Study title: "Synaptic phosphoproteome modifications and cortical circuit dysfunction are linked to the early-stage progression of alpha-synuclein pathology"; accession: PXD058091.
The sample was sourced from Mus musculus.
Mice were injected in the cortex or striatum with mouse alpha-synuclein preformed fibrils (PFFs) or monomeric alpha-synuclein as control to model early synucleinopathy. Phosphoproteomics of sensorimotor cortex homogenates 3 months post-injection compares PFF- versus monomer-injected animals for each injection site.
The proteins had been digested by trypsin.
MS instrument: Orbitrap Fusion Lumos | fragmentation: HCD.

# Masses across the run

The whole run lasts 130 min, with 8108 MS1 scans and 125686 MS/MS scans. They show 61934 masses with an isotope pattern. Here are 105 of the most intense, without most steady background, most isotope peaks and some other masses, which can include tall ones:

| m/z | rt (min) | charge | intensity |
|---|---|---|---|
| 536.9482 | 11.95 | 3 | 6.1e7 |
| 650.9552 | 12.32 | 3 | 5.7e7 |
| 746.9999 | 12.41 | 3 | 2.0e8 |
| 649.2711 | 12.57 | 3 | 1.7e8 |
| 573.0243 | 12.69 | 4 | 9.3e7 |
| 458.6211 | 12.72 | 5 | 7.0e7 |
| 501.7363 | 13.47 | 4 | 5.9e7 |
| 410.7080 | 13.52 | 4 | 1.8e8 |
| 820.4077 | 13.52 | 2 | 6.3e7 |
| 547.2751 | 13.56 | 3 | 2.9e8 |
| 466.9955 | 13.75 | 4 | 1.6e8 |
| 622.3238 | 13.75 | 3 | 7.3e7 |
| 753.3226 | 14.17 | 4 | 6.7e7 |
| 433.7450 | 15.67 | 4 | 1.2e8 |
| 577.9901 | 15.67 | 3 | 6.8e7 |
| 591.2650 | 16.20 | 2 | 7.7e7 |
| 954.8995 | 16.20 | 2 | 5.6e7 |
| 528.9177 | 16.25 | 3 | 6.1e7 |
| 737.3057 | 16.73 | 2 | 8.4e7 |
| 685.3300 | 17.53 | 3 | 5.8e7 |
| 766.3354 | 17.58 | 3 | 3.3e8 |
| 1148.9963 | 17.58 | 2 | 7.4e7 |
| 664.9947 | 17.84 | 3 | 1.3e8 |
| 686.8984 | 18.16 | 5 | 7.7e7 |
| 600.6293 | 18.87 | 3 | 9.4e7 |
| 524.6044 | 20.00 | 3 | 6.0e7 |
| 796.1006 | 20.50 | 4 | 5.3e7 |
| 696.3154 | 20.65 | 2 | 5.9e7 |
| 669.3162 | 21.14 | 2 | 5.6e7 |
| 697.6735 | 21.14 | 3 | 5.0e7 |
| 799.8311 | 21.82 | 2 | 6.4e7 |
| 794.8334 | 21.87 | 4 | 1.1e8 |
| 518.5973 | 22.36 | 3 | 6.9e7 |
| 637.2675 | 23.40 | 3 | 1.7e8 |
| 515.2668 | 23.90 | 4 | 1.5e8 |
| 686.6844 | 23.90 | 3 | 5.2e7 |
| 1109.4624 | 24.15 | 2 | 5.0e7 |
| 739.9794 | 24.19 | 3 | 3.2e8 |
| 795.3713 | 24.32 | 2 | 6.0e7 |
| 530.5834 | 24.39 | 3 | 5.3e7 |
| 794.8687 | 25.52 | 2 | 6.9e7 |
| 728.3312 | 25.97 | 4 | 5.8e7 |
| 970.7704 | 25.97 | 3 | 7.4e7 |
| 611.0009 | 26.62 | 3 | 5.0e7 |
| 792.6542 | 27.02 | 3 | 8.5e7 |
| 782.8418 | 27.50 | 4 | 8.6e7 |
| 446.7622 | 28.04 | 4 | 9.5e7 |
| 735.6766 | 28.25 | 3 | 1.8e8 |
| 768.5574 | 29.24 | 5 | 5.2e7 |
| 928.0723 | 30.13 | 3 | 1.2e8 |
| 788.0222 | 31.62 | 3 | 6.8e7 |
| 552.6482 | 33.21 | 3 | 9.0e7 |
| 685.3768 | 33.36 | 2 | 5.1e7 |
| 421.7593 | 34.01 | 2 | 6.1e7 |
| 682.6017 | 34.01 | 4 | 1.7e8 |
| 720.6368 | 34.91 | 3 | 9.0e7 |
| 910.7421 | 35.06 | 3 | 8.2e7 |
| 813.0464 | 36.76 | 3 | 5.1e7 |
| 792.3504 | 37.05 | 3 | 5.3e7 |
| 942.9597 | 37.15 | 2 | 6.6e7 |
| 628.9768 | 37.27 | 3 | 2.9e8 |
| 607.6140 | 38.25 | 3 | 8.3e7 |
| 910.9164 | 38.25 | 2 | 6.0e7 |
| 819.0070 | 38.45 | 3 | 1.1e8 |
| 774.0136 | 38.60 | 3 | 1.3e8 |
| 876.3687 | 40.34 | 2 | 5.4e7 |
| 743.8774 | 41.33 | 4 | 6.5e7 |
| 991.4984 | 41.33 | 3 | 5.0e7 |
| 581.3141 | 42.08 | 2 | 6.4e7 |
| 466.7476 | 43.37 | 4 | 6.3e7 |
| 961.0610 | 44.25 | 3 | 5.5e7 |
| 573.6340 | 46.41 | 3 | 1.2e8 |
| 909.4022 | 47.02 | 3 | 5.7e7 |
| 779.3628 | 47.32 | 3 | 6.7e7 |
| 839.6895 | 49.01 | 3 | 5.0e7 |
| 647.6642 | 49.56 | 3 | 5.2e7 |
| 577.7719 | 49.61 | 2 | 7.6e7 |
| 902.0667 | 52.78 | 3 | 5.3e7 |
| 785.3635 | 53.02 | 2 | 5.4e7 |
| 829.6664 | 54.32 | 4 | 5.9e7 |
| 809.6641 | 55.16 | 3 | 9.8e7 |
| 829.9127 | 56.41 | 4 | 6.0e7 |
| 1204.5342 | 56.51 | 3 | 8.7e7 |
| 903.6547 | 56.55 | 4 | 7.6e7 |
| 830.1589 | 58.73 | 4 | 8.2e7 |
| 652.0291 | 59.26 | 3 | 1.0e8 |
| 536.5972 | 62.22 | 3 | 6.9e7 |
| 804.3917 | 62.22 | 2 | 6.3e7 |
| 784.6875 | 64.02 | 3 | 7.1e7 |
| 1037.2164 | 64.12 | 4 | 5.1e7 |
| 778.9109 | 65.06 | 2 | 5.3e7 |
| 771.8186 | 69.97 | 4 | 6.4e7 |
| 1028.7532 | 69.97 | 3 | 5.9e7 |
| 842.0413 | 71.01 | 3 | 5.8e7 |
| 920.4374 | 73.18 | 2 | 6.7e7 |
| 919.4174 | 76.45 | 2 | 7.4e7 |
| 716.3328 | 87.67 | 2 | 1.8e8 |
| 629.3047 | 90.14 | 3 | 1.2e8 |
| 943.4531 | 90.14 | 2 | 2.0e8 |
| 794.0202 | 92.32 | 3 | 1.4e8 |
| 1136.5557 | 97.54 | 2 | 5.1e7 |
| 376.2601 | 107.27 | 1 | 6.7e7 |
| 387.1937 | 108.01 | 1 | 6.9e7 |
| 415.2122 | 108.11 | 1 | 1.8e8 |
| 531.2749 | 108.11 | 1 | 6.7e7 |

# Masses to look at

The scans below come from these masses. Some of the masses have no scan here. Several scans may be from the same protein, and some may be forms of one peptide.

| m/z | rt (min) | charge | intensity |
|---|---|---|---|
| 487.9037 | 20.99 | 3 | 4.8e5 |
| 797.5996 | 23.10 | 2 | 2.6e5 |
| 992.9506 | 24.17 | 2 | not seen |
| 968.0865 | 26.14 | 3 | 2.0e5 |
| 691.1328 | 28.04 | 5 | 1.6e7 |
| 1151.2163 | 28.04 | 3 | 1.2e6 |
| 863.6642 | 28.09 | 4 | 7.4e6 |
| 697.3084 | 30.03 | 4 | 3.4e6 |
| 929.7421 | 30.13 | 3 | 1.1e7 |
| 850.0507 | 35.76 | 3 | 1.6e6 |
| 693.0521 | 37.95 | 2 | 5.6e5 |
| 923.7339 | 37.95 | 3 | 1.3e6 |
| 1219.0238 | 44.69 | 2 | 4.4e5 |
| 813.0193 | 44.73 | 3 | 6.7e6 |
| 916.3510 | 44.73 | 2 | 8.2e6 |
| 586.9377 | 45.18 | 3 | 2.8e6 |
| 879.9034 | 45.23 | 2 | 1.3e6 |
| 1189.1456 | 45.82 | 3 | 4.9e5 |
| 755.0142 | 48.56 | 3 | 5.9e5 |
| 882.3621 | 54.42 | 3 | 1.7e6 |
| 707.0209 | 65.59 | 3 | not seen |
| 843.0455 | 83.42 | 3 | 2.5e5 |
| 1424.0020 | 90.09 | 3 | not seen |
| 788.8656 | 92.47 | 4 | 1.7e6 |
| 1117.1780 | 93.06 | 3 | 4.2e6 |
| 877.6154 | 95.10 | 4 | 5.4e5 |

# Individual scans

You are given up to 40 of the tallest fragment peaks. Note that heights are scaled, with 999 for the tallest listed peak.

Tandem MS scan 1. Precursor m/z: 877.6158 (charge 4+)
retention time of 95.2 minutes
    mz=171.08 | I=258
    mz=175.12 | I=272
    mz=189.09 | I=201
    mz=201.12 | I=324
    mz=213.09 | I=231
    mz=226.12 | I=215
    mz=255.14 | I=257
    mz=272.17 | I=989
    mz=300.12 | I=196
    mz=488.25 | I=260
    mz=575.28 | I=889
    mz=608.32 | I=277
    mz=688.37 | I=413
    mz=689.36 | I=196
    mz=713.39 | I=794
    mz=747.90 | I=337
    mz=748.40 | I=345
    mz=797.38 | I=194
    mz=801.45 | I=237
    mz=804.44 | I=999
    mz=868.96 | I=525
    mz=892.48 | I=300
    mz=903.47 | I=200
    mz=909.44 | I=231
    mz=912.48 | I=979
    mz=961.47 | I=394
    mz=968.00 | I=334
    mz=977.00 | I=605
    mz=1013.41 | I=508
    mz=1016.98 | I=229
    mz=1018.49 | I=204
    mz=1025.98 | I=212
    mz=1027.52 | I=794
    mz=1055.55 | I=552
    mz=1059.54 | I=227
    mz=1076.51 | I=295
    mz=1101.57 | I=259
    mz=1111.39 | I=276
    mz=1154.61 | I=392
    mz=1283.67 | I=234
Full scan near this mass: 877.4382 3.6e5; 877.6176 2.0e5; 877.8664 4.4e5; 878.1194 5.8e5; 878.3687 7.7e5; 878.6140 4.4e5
Fragment ions: {"y1 +R": 175.12, "y2 +P": 272.17, "y4 +SE": 488.25, "y5 +S": 575.28, "y6 +L": 688.37, "y7 +L": 801.45, "y9 +EE": 1059.54, "y10^2 +R": 608.32, "y12^2 +PI": 713.39, "y16^2": 961.47, "y17^2 +E": 1025.98, "y18^2 +T": 1076.51, "b2 +ST": 189.09, "y2-NH3": 255.14, "y8-H2O": 912.48, "y13-H3PO4^2": 747.90, "y14-H3PO4^2": 804.44, "y15-H3PO4^2": 868.96, "y15-NH3^2": 909.44, "y17-H3PO4^2": 977.00, "y17-H2O^2": 1016.98, "y18-H3PO4^2": 1027.52, "b2-H2O": 171.08, "b3-H2O": 300.12, "b10-H3PO4": 1111.39, "internal-LS": 201.12, "y13-H3PO4^2+i": 748.40}
Possible identities:
1. STEES(ph)LS(ph)EDAFTESELS(ph)PIREELLSSEPR - 0.55
2. S(ph)TEES(ph)LSEDAFTESELS(ph)PIREELLSSEPR - 0.10
3. ST(ph)EES(ph)LSEDAFTESELS(ph)PIREELLSSEPR - 0.10
4. S(ph)TEESLS(ph)EDAFTESELS(ph)PIREELLSSEPR - 0.10
The fragments leave the site open.

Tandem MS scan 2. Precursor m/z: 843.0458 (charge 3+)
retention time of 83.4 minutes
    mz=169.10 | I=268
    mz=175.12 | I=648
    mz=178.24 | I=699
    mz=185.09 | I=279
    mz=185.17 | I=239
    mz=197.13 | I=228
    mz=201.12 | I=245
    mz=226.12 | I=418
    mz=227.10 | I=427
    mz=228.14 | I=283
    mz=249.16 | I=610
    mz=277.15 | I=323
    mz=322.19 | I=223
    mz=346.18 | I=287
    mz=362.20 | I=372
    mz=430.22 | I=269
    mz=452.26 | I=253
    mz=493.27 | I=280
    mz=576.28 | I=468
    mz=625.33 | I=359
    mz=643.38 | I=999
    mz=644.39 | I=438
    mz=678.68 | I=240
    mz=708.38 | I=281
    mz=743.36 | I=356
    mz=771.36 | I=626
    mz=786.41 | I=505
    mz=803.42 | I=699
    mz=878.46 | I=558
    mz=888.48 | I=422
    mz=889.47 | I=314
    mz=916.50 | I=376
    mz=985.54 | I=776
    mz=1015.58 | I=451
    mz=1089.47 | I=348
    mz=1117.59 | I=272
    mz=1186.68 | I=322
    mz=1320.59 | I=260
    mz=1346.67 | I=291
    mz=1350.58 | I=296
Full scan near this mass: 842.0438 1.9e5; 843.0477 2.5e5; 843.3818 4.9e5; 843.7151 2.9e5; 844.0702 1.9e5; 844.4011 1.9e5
Fragment ions: {"y3 +NTK": 362.20, "y6 +PAL": 643.38, "y6^2": 322.19, "y9 +SGT": 888.48, "y10 +P": 985.54, "y10^2": 493.27, "y17^2": 878.46, "b2 +YL": 277.15, "b3-H3PO4": 346.18, "a2": 249.16}
Possible identities:
1. YLS(ph)FT(ph)PPEKDGFPSGTPALNTK - 0.90

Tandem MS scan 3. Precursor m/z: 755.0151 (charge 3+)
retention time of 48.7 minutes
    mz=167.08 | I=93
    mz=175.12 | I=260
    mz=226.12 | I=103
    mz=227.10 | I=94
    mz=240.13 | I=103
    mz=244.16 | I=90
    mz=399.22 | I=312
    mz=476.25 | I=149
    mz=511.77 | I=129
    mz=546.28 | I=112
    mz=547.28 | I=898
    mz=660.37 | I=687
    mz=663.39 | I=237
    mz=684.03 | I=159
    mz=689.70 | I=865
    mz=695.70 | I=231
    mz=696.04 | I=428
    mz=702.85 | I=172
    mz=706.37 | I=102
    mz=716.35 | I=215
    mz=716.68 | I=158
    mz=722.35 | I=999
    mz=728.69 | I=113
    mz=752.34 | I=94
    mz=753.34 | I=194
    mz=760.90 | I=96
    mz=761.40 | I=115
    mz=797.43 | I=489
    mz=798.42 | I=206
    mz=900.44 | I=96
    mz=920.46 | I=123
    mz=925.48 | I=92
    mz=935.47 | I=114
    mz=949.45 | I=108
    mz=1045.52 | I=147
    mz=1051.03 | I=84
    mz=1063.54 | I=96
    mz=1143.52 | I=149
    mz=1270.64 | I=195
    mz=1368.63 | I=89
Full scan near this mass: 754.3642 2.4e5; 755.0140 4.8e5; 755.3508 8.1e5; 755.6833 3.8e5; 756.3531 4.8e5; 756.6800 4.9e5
Fragment ions: {"y1 +R": 175.12, "y4 +ATE": 476.25, "y5 +A": 547.28, "y6 +I": 660.37, "y7 +H": 797.43, "y7^2": 399.22, "y8 +Q": 925.48, "y9^2 +P": 511.77, "y10-H3PO4^2": 546.28, "y13-H3PO4^2": 702.85, "y17-H3PO4^2": 949.45, "b7-H3PO4": 663.39, "b11-H3PO4": 1143.52, "b13-H3PO4": 1368.63, "b14-H3PO4^2": 753.34, "prec-H3PO4^3": 722.35, "internal-PQ": 226.12}
Possible identities:
1. GPLGLRS(ph)PSES(ph)PQHIAATER - 0.95

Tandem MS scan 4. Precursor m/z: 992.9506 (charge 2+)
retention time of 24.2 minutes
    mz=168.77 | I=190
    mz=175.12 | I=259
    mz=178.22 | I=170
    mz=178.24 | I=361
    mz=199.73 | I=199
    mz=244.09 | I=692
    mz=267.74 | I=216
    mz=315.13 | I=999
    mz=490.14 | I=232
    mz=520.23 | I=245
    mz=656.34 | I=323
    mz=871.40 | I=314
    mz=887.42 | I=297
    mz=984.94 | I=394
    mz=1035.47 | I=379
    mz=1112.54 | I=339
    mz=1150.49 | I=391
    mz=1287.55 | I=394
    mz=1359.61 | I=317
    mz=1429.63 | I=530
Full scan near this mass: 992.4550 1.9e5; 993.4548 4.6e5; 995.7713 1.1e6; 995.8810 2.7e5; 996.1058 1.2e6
Fragment ions: {"y1 +R": 175.12, "y4 +GQC(cam)": 520.23, "y9": 1035.47, "y10 +D": 1150.49, "y11 +H": 1287.55, "y13 +AA": 1429.63, "y16^2 +AIQ": 871.40, "b2 +NE": 244.09, "b3 +A": 315.13}
Possible identities:
1. NEAIQAAHDSVAQ(deam)EGQC(cam)R - 0.80

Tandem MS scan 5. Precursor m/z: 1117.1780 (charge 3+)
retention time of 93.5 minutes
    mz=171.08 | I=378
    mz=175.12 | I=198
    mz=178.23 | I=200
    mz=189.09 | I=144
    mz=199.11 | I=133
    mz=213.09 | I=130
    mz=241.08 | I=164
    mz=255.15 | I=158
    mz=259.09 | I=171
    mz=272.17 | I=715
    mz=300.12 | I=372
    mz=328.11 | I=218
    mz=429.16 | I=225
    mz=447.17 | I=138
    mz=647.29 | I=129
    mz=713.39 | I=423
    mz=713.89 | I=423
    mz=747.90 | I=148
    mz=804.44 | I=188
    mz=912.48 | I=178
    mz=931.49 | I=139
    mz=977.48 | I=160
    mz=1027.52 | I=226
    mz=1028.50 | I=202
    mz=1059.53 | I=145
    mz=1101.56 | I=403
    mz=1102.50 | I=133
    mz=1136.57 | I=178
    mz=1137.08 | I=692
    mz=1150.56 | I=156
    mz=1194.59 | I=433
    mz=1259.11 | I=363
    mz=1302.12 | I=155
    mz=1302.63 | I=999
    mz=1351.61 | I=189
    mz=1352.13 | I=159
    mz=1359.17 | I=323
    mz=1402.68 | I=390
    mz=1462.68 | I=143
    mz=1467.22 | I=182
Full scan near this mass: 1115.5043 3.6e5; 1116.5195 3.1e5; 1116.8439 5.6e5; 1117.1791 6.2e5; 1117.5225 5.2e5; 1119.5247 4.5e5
Fragment ions: {"y1 +R": 175.12, "y2 +P": 272.17, "y9": 1059.53, "y12^2 +PIR": 713.39, "b2 +ST": 189.09, "b4 +EE": 447.17, "b6 +SL": 647.29, "y2-NH3": 255.15, "y8-H2O": 912.48, "y13-H3PO4^2": 747.90, "y14-H3PO4^2": 804.44, "y18-H3PO4^2": 1027.52, "y20-H3PO4^2": 1136.57, "y23-H3PO4^2": 1302.12, "b2-H2O": 171.08, "b3-H2O": 300.12, "b4-H2O": 429.16, "y12^2+i": 713.89, "y20-H3PO4^2+i": 1137.08, "y23-H3PO4^2+i": 1302.63}
Possible identities:
1. STEESLSEDAFTESELS(ph)PIREELLSSEPR via the M+2 peak - 0.90

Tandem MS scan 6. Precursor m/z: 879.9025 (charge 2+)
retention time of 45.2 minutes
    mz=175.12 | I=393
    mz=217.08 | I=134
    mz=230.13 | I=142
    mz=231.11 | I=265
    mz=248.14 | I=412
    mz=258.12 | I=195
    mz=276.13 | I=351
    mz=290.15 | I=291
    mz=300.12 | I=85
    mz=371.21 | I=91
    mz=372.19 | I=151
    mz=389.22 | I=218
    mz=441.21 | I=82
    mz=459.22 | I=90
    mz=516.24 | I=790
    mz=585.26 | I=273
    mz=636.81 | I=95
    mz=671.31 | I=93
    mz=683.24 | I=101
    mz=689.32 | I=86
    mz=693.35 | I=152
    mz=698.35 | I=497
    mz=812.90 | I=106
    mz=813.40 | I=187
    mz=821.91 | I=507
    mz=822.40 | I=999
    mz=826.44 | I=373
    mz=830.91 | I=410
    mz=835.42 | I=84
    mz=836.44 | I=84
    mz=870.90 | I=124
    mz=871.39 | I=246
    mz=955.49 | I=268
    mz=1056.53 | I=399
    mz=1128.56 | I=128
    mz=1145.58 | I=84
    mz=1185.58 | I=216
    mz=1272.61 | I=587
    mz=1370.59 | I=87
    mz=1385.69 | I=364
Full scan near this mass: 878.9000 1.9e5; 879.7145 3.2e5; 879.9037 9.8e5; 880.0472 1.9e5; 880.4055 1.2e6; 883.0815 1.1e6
Fragment ions: {"y1 +R": 175.12, "y2 +D": 290.15, "y4 +PE": 516.24, "y5 +S(ph)": 683.24, "y11": 1370.59, "b2 +QF": 276.13, "b3 +L": 389.22, "y5-H3PO4": 585.26, "y6-H3PO4": 698.35, "y7-H3PO4": 826.44, "y8-H3PO4": 955.49, "y9-H3PO4": 1056.53, "y10-H3PO4": 1185.58, "y11-H3PO4": 1272.61, "y11-H3PO4^2": 636.81, "y12-H3PO4": 1385.69, "y12-H3PO4^2": 693.35, "b2-H2O": 258.12, "b3-H2O": 371.21, "b3-NH3": 372.19, "b4-NH3": 459.22, "b6-NH3": 689.32, "b10-H3PO4": 1145.58, "a2": 248.14, "prec-H3PO4^2": 830.91, "prec-H2O^2": 870.90, "prec-NH3^2": 871.39, "internal-SE": 217.08}
Possible identities:
1. QFLSETEKLS(ph)PEDR - 0.99

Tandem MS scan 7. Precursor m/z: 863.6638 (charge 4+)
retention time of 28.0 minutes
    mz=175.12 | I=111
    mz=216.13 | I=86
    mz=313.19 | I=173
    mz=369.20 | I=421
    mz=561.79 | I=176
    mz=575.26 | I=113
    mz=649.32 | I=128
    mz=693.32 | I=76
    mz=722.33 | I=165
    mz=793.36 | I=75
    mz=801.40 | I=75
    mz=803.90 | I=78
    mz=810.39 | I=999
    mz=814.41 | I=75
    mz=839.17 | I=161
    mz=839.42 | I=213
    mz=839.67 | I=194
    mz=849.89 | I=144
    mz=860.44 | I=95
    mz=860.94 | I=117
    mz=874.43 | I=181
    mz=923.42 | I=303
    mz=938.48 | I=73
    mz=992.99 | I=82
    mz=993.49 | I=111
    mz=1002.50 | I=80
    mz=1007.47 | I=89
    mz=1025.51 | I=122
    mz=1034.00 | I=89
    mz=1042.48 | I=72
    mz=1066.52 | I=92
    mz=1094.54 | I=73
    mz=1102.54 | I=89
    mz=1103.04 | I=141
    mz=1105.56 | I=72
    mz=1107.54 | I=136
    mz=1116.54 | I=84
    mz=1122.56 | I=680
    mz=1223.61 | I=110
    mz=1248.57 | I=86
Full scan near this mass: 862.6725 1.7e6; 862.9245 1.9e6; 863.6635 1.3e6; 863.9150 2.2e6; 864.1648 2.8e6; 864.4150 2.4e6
Fragment ions: {"y1 +R": 175.12, "y3 +GH": 369.20, "y8": 810.39, "y9 +K": 938.48, "y10 +S": 1025.51, "y11 +P": 1122.56, "y11^2": 561.79, "y12 +T": 1223.61, "y16^2": 803.90, "y22^2": 1034.00, "y23^2 +H": 1102.54, "b5": 722.33, "b9^2": 575.26, "b10 +V": 1248.57, "b11^2 +H": 693.32, "b16^2": 849.89, "b17^2 +F": 923.42, "b19^2 +PA": 1007.47, "y8-NH3": 793.36, "b17-H3PO4^2": 874.43, "b20-NH3^2": 1042.48, "prec-H3PO4^4": 839.17, "internal-SK": 216.13, "internal-PSK": 313.19, "prec-H3PO4^4+i": 839.42, "prec-H3PO4^4+2i": 839.67, "y23^2+i": 1103.04}
Possible identities:
1. RRS(ph)LEPSENVHGAGGAFPASQTPSKPASADGHR - 0.85

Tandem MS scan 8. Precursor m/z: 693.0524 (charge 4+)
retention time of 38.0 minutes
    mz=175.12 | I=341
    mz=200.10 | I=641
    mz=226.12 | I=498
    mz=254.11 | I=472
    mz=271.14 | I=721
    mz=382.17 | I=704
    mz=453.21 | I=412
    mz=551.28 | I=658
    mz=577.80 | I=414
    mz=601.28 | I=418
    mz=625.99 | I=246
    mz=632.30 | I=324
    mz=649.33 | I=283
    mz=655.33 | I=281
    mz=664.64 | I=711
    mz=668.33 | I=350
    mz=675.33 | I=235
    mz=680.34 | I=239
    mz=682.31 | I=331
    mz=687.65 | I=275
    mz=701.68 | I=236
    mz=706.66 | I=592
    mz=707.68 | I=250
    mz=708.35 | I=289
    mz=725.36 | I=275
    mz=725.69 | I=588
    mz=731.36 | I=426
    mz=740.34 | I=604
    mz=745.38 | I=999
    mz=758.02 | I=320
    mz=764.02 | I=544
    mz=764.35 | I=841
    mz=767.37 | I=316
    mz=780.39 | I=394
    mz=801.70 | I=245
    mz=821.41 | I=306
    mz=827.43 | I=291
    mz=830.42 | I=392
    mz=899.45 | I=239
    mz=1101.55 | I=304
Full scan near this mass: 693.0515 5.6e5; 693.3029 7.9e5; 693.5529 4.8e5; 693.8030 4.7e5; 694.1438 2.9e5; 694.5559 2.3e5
Fragment ions: {"y1 +R": 175.12, "y7": 827.43, "y11^2": 577.80, "y14^2 +PTH": 745.38, "y18^3": 664.64, "b3 +(pyro)-QAA": 254.11, "b4 +Q": 382.17, "b5 +A": 453.21, "y16-H3PO4^2": 830.42, "a3": 226.12, "internal-AAQ": 271.14}
Possible identities:
1. (pyro)-QAAQATGS(ph)PHTS(ph)PTHGGGRPMPMPVR - 0.75
2. (pyro)-QAAQATGS(ph)PHT(ph)SPTHGGGRPMPMPVR - 0.10
3. (pyro)-QAAQAT(ph)GSPHTS(ph)PTHGGGRPMPMPVR - 0.05
The fragments leave the site open.

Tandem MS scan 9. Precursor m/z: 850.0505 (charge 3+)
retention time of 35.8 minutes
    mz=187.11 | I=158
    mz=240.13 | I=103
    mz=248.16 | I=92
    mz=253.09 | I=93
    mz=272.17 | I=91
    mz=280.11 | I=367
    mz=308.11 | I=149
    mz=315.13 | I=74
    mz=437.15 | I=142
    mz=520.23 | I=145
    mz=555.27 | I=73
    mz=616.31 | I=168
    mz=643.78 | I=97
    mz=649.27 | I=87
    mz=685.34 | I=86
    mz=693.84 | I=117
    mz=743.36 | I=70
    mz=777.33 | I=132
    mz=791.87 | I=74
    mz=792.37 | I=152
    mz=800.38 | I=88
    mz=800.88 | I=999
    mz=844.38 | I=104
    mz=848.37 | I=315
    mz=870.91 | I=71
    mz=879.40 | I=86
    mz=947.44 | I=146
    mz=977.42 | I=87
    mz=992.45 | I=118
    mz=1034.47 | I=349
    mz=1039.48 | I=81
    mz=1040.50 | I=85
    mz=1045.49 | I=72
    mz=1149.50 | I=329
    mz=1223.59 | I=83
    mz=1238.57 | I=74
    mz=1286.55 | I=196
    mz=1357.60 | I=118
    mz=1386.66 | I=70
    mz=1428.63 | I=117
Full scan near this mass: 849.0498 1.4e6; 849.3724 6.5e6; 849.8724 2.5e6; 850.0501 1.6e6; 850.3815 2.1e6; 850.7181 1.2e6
Fragment ions: {"y4": 520.23, "y5 +E": 649.27, "y6 +Q": 777.33, "y7 +A": 848.37, "y8 +V": 947.44, "y9 +S": 1034.47, "y10 +D": 1149.50, "y11 +H": 1286.55, "y11^2": 643.78, "y12 +A": 1357.60, "y13 +A": 1428.63, "y16^2 +AIQ": 870.91, "b2 +C(cam)F": 308.11, "b3 +E": 437.15, "b8": 992.45, "a2": 280.11, "prec-NH3^3": 844.38, "internal-SV": 187.11, "internal-HD": 253.09, "internal-NEA": 315.13}
Possible identities:
1. C(cam)FEKNEAIQAAHDSVAQEGQC(cam)R - 0.99

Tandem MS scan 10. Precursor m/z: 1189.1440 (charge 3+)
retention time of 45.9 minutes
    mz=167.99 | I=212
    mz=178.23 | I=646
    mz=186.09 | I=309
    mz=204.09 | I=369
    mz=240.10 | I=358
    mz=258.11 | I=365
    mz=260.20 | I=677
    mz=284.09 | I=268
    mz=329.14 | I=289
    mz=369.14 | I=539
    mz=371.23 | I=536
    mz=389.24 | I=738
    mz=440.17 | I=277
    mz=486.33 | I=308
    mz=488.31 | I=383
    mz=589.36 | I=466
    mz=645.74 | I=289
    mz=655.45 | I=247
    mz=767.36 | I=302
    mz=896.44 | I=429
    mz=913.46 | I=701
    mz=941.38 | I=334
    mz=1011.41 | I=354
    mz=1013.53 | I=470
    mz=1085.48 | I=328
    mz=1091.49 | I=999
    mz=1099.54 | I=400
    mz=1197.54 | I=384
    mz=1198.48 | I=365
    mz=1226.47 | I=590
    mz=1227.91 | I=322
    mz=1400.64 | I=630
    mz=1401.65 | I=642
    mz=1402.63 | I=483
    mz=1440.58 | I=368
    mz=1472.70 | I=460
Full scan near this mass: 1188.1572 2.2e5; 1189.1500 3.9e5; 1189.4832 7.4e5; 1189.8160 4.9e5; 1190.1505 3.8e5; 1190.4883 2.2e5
Fragment ions: {"y2 +LK": 260.20, "y3 +E": 389.24, "y4 +V": 488.31, "y5 +T": 589.36, "b2 +GQ": 186.09, "b11": 1226.47, "y3-H2O": 371.23, "y11-H3PO4": 1197.54, "b3-NH3": 284.09, "b17-NH3^2": 941.38, "a11": 1198.48, "internal-EAG-H2O": 240.10, "internal-EAG": 258.11, "internal-QEA": 329.14}
Possible identities:
1. GQDNQDSSHQESSLQQEAGEDSVS(ph)S(ph)GETVELK - 0.30
2. GQDNQDSSHQESSLQQEAGEDS(ph)VS(ph)SGETVELK - 0.15
3. GQDNQDSSHQESSLQQEAGEDS(ph)VSS(ph)GETVELK - 0.10
The fragments leave the site open.

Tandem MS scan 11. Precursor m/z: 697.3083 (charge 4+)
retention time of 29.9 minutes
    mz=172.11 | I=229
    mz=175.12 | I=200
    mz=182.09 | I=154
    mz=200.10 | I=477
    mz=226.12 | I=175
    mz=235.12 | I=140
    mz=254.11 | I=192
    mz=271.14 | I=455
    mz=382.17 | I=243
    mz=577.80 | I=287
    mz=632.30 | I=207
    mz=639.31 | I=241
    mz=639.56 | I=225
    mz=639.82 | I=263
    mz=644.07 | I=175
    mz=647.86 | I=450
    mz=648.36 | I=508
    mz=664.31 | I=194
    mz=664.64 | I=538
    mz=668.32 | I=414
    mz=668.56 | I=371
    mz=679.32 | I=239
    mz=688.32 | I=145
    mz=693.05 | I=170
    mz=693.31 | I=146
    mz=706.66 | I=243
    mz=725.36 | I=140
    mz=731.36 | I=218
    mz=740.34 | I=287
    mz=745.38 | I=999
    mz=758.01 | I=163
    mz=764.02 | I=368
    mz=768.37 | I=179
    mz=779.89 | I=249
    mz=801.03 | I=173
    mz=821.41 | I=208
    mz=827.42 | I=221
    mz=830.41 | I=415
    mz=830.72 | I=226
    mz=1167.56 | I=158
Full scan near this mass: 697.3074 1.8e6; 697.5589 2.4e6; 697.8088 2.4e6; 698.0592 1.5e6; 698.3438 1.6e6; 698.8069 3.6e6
Fragment ions: {"y1 +R": 175.12, "y7": 827.42, "y11^2": 577.80, "y14^2 +PTH": 745.38, "y18^3": 664.64, "b2 +QA": 200.10, "b3 +A": 271.14, "y15-H3PO4^2": 779.89, "y16-H3PO4^2": 830.41, "b2-H2O": 182.09, "b3-NH3": 254.11, "b4-NH3": 382.17, "a2": 172.11, "prec-NH3^4": 693.05, "internal-PH": 235.12}
Possible identities:
1. QAAQATGS(ph)PHTS(ph)PTHGGGRPMPMPVR - 0.75
2. QAAQAT(ph)GSPHTS(ph)PTHGGGRPMPMPVR - 0.10
The fragments leave the site open.

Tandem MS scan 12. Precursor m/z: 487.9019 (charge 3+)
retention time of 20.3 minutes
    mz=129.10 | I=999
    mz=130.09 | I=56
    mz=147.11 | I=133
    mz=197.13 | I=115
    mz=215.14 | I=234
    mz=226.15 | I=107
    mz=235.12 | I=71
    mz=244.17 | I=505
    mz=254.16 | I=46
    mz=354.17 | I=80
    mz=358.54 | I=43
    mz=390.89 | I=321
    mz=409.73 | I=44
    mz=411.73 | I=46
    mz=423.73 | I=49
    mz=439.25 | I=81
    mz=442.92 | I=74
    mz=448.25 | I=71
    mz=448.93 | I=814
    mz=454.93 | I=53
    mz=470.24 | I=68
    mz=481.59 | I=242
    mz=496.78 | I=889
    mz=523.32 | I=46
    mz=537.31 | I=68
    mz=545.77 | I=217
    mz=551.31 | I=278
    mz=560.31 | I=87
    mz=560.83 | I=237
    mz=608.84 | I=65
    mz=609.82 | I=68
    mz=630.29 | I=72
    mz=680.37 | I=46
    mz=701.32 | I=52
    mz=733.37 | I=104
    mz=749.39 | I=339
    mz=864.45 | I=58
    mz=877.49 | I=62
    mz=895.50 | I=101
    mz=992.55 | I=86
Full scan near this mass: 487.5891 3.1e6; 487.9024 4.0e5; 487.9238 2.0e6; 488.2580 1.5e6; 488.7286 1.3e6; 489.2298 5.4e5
Fragment ions: {"y1 +K": 147.11, "y2 +P": 244.17, "y10^2": 545.77, "b2 +HP": 235.12, "y1-H2O": 129.10, "y1-NH3": 130.09, "y2-H2O": 226.15, "y9-H3PO4": 895.50, "y9-H3PO4^2": 448.25, "y10-H3PO4": 992.55, "y10-H3PO4^2": 496.78, "b3-H2O": 354.17}
Possible identities:
1. HPHPGSS(ph)PEVLPK - 0.75
2. HPHPGS(ph)SPEVLPK - 0.15
The fragments leave the site open.

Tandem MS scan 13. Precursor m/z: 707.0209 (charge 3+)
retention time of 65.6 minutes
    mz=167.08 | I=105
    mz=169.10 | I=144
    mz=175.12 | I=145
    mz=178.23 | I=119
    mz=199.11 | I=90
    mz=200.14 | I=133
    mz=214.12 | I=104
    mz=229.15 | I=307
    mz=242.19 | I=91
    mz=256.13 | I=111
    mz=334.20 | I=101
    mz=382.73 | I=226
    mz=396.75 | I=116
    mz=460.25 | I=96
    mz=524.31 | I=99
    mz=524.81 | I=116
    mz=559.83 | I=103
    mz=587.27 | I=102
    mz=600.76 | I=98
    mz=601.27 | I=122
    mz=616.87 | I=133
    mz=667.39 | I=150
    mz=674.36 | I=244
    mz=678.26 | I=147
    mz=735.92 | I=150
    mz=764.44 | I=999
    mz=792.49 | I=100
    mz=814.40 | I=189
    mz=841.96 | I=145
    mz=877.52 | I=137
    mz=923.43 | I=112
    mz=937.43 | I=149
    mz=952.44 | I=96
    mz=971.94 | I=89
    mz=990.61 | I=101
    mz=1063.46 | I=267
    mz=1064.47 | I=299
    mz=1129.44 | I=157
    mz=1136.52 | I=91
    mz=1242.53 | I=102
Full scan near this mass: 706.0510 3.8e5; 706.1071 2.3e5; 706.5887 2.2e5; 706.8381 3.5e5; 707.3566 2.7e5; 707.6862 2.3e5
Fragment ions: {"y1 +R": 175.12, "y5": 667.39, "y5^2": 334.20, "y6 +P": 764.44, "y6^2": 382.73, "y7 +I": 877.52, "y8 +I": 990.61, "b11": 1129.44, "b12 +I": 1242.53, "prec-H3PO4^3": 674.36}
Possible identities:
1. KDSLGS(ph)DSSTAIIPHELIR - 0.25
2. KDSLGSDSS(ph)TAIIPHELIR - 0.25
3. KDSLGSDS(ph)STAIIPHELIR - 0.15
4. KDS(ph)LGSDSSTAIIPHELIR - 0.15
The fragments leave the site open.

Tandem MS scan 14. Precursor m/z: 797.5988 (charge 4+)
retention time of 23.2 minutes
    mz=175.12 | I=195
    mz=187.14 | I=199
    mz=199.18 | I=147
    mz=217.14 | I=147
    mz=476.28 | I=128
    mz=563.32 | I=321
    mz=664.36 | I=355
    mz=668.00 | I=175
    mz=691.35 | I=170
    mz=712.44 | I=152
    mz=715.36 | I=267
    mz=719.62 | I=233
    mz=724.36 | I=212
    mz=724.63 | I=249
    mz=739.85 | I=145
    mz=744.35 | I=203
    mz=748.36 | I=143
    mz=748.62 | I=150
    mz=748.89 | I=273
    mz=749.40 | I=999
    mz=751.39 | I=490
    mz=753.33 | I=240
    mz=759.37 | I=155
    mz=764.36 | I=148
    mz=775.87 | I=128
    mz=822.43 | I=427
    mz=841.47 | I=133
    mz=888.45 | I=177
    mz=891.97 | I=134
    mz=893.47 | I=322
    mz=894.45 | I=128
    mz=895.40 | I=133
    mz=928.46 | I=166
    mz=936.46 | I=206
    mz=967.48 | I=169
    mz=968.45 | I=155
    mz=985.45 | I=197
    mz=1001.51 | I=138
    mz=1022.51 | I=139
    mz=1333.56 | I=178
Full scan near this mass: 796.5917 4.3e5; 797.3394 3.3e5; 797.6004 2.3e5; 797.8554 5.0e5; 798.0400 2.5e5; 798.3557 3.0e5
Fragment ions: {"y1 +R": 175.12, "y4 +STL": 476.28, "y5 +S": 563.32, "y6 +T": 664.36, "y7 +S": 751.39, "y8 +A": 822.43, "y9 +A": 893.47, "y10 +E": 1022.51, "y18^2": 888.45, "y20^2 +GT": 967.48}
Possible identities:
1. ERKPS(ph)GGS(ph)S(ph)KGTSRPGTPSAEAASTSSTLR - 0.50

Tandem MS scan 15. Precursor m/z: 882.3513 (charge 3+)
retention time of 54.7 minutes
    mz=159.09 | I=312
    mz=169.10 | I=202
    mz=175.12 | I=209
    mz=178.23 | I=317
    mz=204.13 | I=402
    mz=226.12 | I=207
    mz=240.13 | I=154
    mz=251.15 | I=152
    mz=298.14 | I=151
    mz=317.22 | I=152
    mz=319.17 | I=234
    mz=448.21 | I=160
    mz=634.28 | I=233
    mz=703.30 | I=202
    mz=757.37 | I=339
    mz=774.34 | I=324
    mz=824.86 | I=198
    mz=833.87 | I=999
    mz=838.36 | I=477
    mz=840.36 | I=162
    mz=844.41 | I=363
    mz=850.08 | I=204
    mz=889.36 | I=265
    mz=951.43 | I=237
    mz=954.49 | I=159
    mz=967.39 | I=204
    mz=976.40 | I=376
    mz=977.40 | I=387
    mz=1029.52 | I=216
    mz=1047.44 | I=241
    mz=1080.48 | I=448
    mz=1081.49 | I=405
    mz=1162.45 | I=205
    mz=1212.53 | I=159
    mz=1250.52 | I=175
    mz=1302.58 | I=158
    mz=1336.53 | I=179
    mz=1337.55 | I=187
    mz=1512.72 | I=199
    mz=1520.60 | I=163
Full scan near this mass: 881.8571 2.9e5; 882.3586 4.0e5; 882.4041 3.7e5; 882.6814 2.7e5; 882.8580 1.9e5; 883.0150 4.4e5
Fragment ions: {"y1 +R": 175.12, "y3 +GS": 319.17, "y4 +E": 448.21, "y6 +GE": 634.28, "b2 +IH": 251.15, "b4^2 +DL": 240.13, "b7 +EDD": 838.36, "b8 +L": 951.43, "b9 +E": 1080.48, "y7-H3PO4": 703.30, "y8-H3PO4": 774.34, "y9-H3PO4": 889.36, "y10-H3PO4": 976.40, "y11-H3PO4": 1047.44, "y12-H3PO4": 1162.45, "y14-H3PO4": 1336.53, "y10-H3PO4+i": 977.40, "y14-H3PO4+i": 1337.55}
Possible identities:
1. IHDLEDDLEMSSDASDAS(ph)GEEGSR - 0.90

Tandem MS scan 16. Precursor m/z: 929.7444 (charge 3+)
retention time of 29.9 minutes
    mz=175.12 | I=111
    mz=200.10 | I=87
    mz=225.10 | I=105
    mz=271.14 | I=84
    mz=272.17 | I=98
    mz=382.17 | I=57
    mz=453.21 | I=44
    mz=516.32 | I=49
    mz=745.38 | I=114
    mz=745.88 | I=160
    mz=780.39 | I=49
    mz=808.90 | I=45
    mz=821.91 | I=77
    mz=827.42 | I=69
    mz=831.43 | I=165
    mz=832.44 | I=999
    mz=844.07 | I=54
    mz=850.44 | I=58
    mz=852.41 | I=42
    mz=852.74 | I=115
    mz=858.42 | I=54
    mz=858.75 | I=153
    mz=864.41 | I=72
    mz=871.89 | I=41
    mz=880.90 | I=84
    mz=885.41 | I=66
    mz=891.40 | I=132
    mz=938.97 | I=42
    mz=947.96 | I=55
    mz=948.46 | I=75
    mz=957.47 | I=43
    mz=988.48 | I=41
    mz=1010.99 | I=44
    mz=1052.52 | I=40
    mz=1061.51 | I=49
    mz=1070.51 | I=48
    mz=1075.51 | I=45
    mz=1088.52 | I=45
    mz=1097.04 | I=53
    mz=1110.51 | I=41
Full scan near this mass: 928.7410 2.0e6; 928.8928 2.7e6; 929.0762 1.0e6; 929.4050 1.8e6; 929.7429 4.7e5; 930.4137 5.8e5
Fragment ions: {"y1 +R": 175.12, "y7": 827.42, "y14^2": 745.38, "b2 +QA": 200.10, "b3 +A": 271.14, "b4-NH3": 382.17, "b5-NH3": 453.21, "y14^2+i": 745.88}
Possible identities:
1. QAAQATGS(ph)PHTS(ph)PTHGGGRPMPMPVR via the M+1 peak - 0.35
2. QAAQAT(ph)GSPHTS(ph)PTHGGGRPMPMPVR via the M+1 peak - 0.10
3. QAAQAT(ph)GS(ph)PHTSPTHGGGRPMPMPVR via the M+1 peak - 0.05
4. QAAQATGS(ph)PHT(ph)SPTHGGGRPMPMPVR via the M+1 peak - 0.05
The fragments leave the site open.

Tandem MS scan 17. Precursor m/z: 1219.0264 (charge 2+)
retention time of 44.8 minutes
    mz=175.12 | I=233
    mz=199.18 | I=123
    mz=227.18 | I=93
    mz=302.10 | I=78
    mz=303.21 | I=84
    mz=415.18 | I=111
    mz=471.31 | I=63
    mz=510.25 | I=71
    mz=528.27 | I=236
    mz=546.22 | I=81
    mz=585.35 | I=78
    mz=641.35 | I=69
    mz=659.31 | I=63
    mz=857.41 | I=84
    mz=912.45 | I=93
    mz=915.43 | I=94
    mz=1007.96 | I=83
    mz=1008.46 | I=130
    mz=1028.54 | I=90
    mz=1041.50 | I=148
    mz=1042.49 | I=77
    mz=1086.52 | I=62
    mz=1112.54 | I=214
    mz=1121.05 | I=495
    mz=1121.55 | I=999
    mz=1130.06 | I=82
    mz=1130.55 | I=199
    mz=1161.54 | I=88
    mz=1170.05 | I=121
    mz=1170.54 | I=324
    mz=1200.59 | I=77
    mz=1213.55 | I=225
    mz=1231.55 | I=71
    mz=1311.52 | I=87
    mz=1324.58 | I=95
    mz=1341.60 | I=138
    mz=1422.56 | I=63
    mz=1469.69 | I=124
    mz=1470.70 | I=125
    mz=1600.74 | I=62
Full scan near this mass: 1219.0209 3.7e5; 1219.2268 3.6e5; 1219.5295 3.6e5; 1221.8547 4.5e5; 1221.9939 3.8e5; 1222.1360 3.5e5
Fragment ions: {"y1 +R": 175.12, "y2 +K": 303.21, "b2 +II": 227.18, "b5 +ADD": 528.27, "b6 +L": 641.35, "b9 +MKQ": 1028.54, "b11 +GD": 1200.59, "y4-H3PO4": 471.31, "y5-H3PO4": 585.35, "y11-H3PO4": 1311.52, "b5-H2O": 510.25, "a2": 199.18, "internal-ADD": 302.10, "internal-IADD": 415.18}
Possible identities:
1. IIADDLMKQGDEES(ph)ENS(ph)VKR - 0.90

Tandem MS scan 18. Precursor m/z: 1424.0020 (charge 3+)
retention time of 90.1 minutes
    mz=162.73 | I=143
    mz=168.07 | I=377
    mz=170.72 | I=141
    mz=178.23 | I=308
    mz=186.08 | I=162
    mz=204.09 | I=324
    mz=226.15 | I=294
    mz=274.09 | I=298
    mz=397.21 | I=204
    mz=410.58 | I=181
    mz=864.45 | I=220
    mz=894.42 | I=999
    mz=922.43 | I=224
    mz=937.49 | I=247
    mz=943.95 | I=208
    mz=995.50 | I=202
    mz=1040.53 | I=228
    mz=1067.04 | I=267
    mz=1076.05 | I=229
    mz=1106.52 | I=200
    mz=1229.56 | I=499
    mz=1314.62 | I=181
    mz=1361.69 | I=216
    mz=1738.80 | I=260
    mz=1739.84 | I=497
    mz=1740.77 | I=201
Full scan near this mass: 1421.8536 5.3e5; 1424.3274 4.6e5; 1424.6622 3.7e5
Fragment ions: no ion series assigned
Possible identities: not identified

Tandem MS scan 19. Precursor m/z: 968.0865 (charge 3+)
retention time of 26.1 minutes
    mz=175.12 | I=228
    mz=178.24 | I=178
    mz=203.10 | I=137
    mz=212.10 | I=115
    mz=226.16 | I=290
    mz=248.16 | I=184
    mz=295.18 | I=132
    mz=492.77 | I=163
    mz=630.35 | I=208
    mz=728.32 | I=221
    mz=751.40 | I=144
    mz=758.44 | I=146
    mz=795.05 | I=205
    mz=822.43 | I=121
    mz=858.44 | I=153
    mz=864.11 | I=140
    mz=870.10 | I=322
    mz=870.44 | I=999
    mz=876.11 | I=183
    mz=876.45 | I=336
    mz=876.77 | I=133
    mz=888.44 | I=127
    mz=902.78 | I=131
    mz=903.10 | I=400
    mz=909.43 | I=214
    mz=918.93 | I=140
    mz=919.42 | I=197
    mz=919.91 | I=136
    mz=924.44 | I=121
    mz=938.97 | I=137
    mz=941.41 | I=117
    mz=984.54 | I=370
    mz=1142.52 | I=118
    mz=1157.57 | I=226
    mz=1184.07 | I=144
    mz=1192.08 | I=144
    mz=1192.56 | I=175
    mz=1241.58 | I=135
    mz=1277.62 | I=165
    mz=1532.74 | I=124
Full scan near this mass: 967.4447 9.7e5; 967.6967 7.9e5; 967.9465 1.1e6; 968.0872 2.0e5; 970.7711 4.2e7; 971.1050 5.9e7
Fragment ions: {"y1 +R": 175.12, "y7": 751.40, "y8 +A": 822.43, "y13": 1277.62, "y16 +PGT": 1532.74, "y18^2 +SR": 888.44, "y19^2 +T": 938.97, "b2 +KP": 226.16, "y9-NH3": 876.45, "b3-H3PO4": 295.18}
Possible identities:
1. KPS(ph)GGS(ph)S(ph)KGTSRPGTPSAEAASTSSTLR - 0.50
2. KPS(ph)GGSS(ph)KGTSRPGT(ph)PSAEAASTSSTLR - 0.05
3. KPS(ph)GGSS(ph)KGT(ph)SRPGTPSAEAASTSSTLR - 0.05
4. KPS(ph)GGS(ph)SKGTSRPGT(ph)PSAEAASTSSTLR - 0.05
The fragments leave the site open.

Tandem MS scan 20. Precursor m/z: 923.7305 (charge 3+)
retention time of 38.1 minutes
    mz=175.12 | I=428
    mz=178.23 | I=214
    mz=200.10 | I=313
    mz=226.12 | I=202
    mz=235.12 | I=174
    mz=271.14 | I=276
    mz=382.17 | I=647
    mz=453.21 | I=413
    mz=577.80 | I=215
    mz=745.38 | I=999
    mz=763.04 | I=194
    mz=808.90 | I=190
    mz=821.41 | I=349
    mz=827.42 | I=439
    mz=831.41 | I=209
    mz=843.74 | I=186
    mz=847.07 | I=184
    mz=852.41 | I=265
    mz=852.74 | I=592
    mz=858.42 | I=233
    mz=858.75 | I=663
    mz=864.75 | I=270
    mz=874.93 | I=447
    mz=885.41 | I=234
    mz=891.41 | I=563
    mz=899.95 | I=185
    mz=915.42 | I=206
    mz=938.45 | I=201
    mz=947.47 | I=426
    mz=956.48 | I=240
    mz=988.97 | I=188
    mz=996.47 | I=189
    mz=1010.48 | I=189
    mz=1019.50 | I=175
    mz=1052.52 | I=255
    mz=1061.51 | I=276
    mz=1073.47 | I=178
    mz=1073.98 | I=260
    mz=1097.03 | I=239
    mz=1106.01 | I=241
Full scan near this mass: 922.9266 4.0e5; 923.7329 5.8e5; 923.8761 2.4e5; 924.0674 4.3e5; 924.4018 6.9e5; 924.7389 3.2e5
Fragment ions: {"y1 +R": 175.12, "y7": 827.42, "y11^2": 577.80, "y14^2 +PTH": 745.38, "y18^2": 996.47, "b4": 382.17, "b5 +A": 453.21, "y18-H3PO4^2": 947.47, "a3": 226.12, "internal-AAQ": 271.14}
Possible identities:
1. (pyro)-QAAQATGS(ph)PHTS(ph)PTHGGGRPMPMPVR - 0.40
2. (pyro)-QAAQAT(ph)GSPHTS(ph)PTHGGGRPMPMPVR - 0.25
3. (pyro)-QAAQAT(ph)GS(ph)PHTSPTHGGGRPMPMPVR - 0.10
4. (pyro)-QAAQATGS(ph)PHT(ph)SPTHGGGRPMPMPVR - 0.05
The fragments leave the site open.

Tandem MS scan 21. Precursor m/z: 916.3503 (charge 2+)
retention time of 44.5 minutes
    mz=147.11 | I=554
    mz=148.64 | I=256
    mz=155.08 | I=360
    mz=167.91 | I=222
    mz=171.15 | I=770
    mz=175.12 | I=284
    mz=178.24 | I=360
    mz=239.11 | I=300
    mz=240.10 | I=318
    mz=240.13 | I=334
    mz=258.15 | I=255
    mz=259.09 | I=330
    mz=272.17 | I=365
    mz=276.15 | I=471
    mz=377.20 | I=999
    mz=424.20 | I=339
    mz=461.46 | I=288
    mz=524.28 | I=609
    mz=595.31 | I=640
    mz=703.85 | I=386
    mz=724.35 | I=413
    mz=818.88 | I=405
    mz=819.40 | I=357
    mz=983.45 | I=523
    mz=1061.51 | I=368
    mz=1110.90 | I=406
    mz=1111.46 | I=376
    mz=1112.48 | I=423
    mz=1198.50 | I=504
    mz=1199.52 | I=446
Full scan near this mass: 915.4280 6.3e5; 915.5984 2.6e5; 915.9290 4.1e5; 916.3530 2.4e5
Fragment ions: {"y1 +K": 147.11, "y2 +E": 276.15, "y3 +T": 377.20, "y4 +F": 524.28, "y5 +A": 595.31, "y6 +E": 724.35, "y9 +EEE": 1111.46, "y10 +S": 1198.50, "y2-H2O": 258.15, "a2": 171.15, "internal-EE": 259.09}
Possible identities:
1. VVS(ph)S(ph)TSEEEEAFTEK - 0.80
2. VVS(ph)ST(ph)SEEEEAFTEK - 0.05
The fragments leave the site open.

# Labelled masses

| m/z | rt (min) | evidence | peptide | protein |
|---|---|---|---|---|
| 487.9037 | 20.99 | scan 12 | HPHPGSS(ph)PEVLPK (site uncertain) | Ccdc85a |
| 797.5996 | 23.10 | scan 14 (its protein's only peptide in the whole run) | ERKPS(ph)GGS(ph)S(ph)KGTSRPGTPSAEAASTSSTLR (uncertain) | Gtf2f1, if the peptide is right (rests on one peptide) |
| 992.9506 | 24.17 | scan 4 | NEAIQAAHDSVAQ(deam)EGQC(cam)R (uncertain) | Uchl1, if the peptide is right |
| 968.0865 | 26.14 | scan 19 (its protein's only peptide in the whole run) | KPS(ph)GGS(ph)S(ph)KGTSRPGTPSAEAASTSSTLR (only a guess) | Gtf2f1, if the peptide is right (rests on one peptide) |
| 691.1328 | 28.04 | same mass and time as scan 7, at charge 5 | RRS(ph)LEPSENVHGAGGAFPASQTPSKPASADGHR | Src |
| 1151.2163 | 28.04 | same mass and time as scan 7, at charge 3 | RRS(ph)LEPSENVHGAGGAFPASQTPSKPASADGHR | Src |
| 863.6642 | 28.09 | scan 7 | RRS(ph)LEPSENVHGAGGAFPASQTPSKPASADGHR | Src |
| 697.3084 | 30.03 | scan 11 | QAAQATGS(ph)PHTS(ph)PTHGGGRPMPMPVR (site uncertain) | Dtnb |
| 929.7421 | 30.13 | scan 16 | QAAQATGS(ph)PHTS(ph)PTHGGGRPMPMPVR via the M+1 peak (only a guess) | Dtnb, if the peptide is right |
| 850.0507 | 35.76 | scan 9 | C(cam)FEKNEAIQAAHDSVAQEGQC(cam)R | Uchl1 |
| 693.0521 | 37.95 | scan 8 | (pyro)-QAAQATGS(ph)PHTS(ph)PTHGGGRPMPMPVR (site uncertain) | Dtnb |
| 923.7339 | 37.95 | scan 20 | (pyro)-QAAQATGS(ph)PHTS(ph)PTHGGGRPMPMPVR (site uncertain) | Dtnb |
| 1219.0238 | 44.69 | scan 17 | IIADDLMKQGDEES(ph)ENS(ph)VKR | Adcy9 |
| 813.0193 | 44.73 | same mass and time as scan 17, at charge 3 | IIADDLMKQGDEES(ph)ENS(ph)VKR | Adcy9 |
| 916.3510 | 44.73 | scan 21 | VVS(ph)S(ph)TSEEEEAFTEK (site uncertain) | Oxr1 |
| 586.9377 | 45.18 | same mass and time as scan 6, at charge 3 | QFLSETEKLS(ph)PEDR | Uchl1 |
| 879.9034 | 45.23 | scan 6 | QFLSETEKLS(ph)PEDR | Uchl1 |
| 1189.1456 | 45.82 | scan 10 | GQDNQDSSHQESSLQQEAGEDSVS(ph)S(ph)GETVELK (only a guess) | Oxr1, if the peptide is right |
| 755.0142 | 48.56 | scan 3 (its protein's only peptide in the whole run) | GPLGLRS(ph)PSES(ph)PQHIAATER | Zfyve26 (rests on one peptide) |
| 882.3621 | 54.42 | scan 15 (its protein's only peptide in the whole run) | IHDLEDDLEMSSDASDAS(ph)GEEGSR | Gtf2f1 (rests on one peptide) |
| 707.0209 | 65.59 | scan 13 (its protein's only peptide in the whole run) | KDSLGS(ph)DSSTAIIPHELIR (only a guess) | Sufu, if the peptide is right (rests on one peptide) |
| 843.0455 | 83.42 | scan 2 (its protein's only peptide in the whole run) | YLS(ph)FT(ph)PPEKDGFPSGTPALNTK | Pak2 (rests on one peptide) |
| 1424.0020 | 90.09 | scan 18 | not assigned | - |
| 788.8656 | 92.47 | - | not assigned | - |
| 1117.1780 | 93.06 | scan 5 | STEESLSEDAFTESELS(ph)PIREELLSSEPR via the M+2 peak | Oxr1 |
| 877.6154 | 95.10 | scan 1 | STEES(ph)LS(ph)EDAFTESELS(ph)PIREELLSSEPR (site uncertain) | Oxr1 |

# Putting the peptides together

- Scans 1, 5 and 21: 2 peptides of Oxidation resistance protein 1 (Oxr1, Q4KMM3). These scans cover residues 199-213 and 330-358 of its 866 residues. Scan 10 may belong here too.
- Scans 6 and 9: 2 peptides of Ubiquitin carboxyl-terminal hydrolase isozyme L1 (Uchl1, Q9R0P9). These scans cover residues 116-129 and 132-153 of its 223 residues. Scan 4 may belong here too.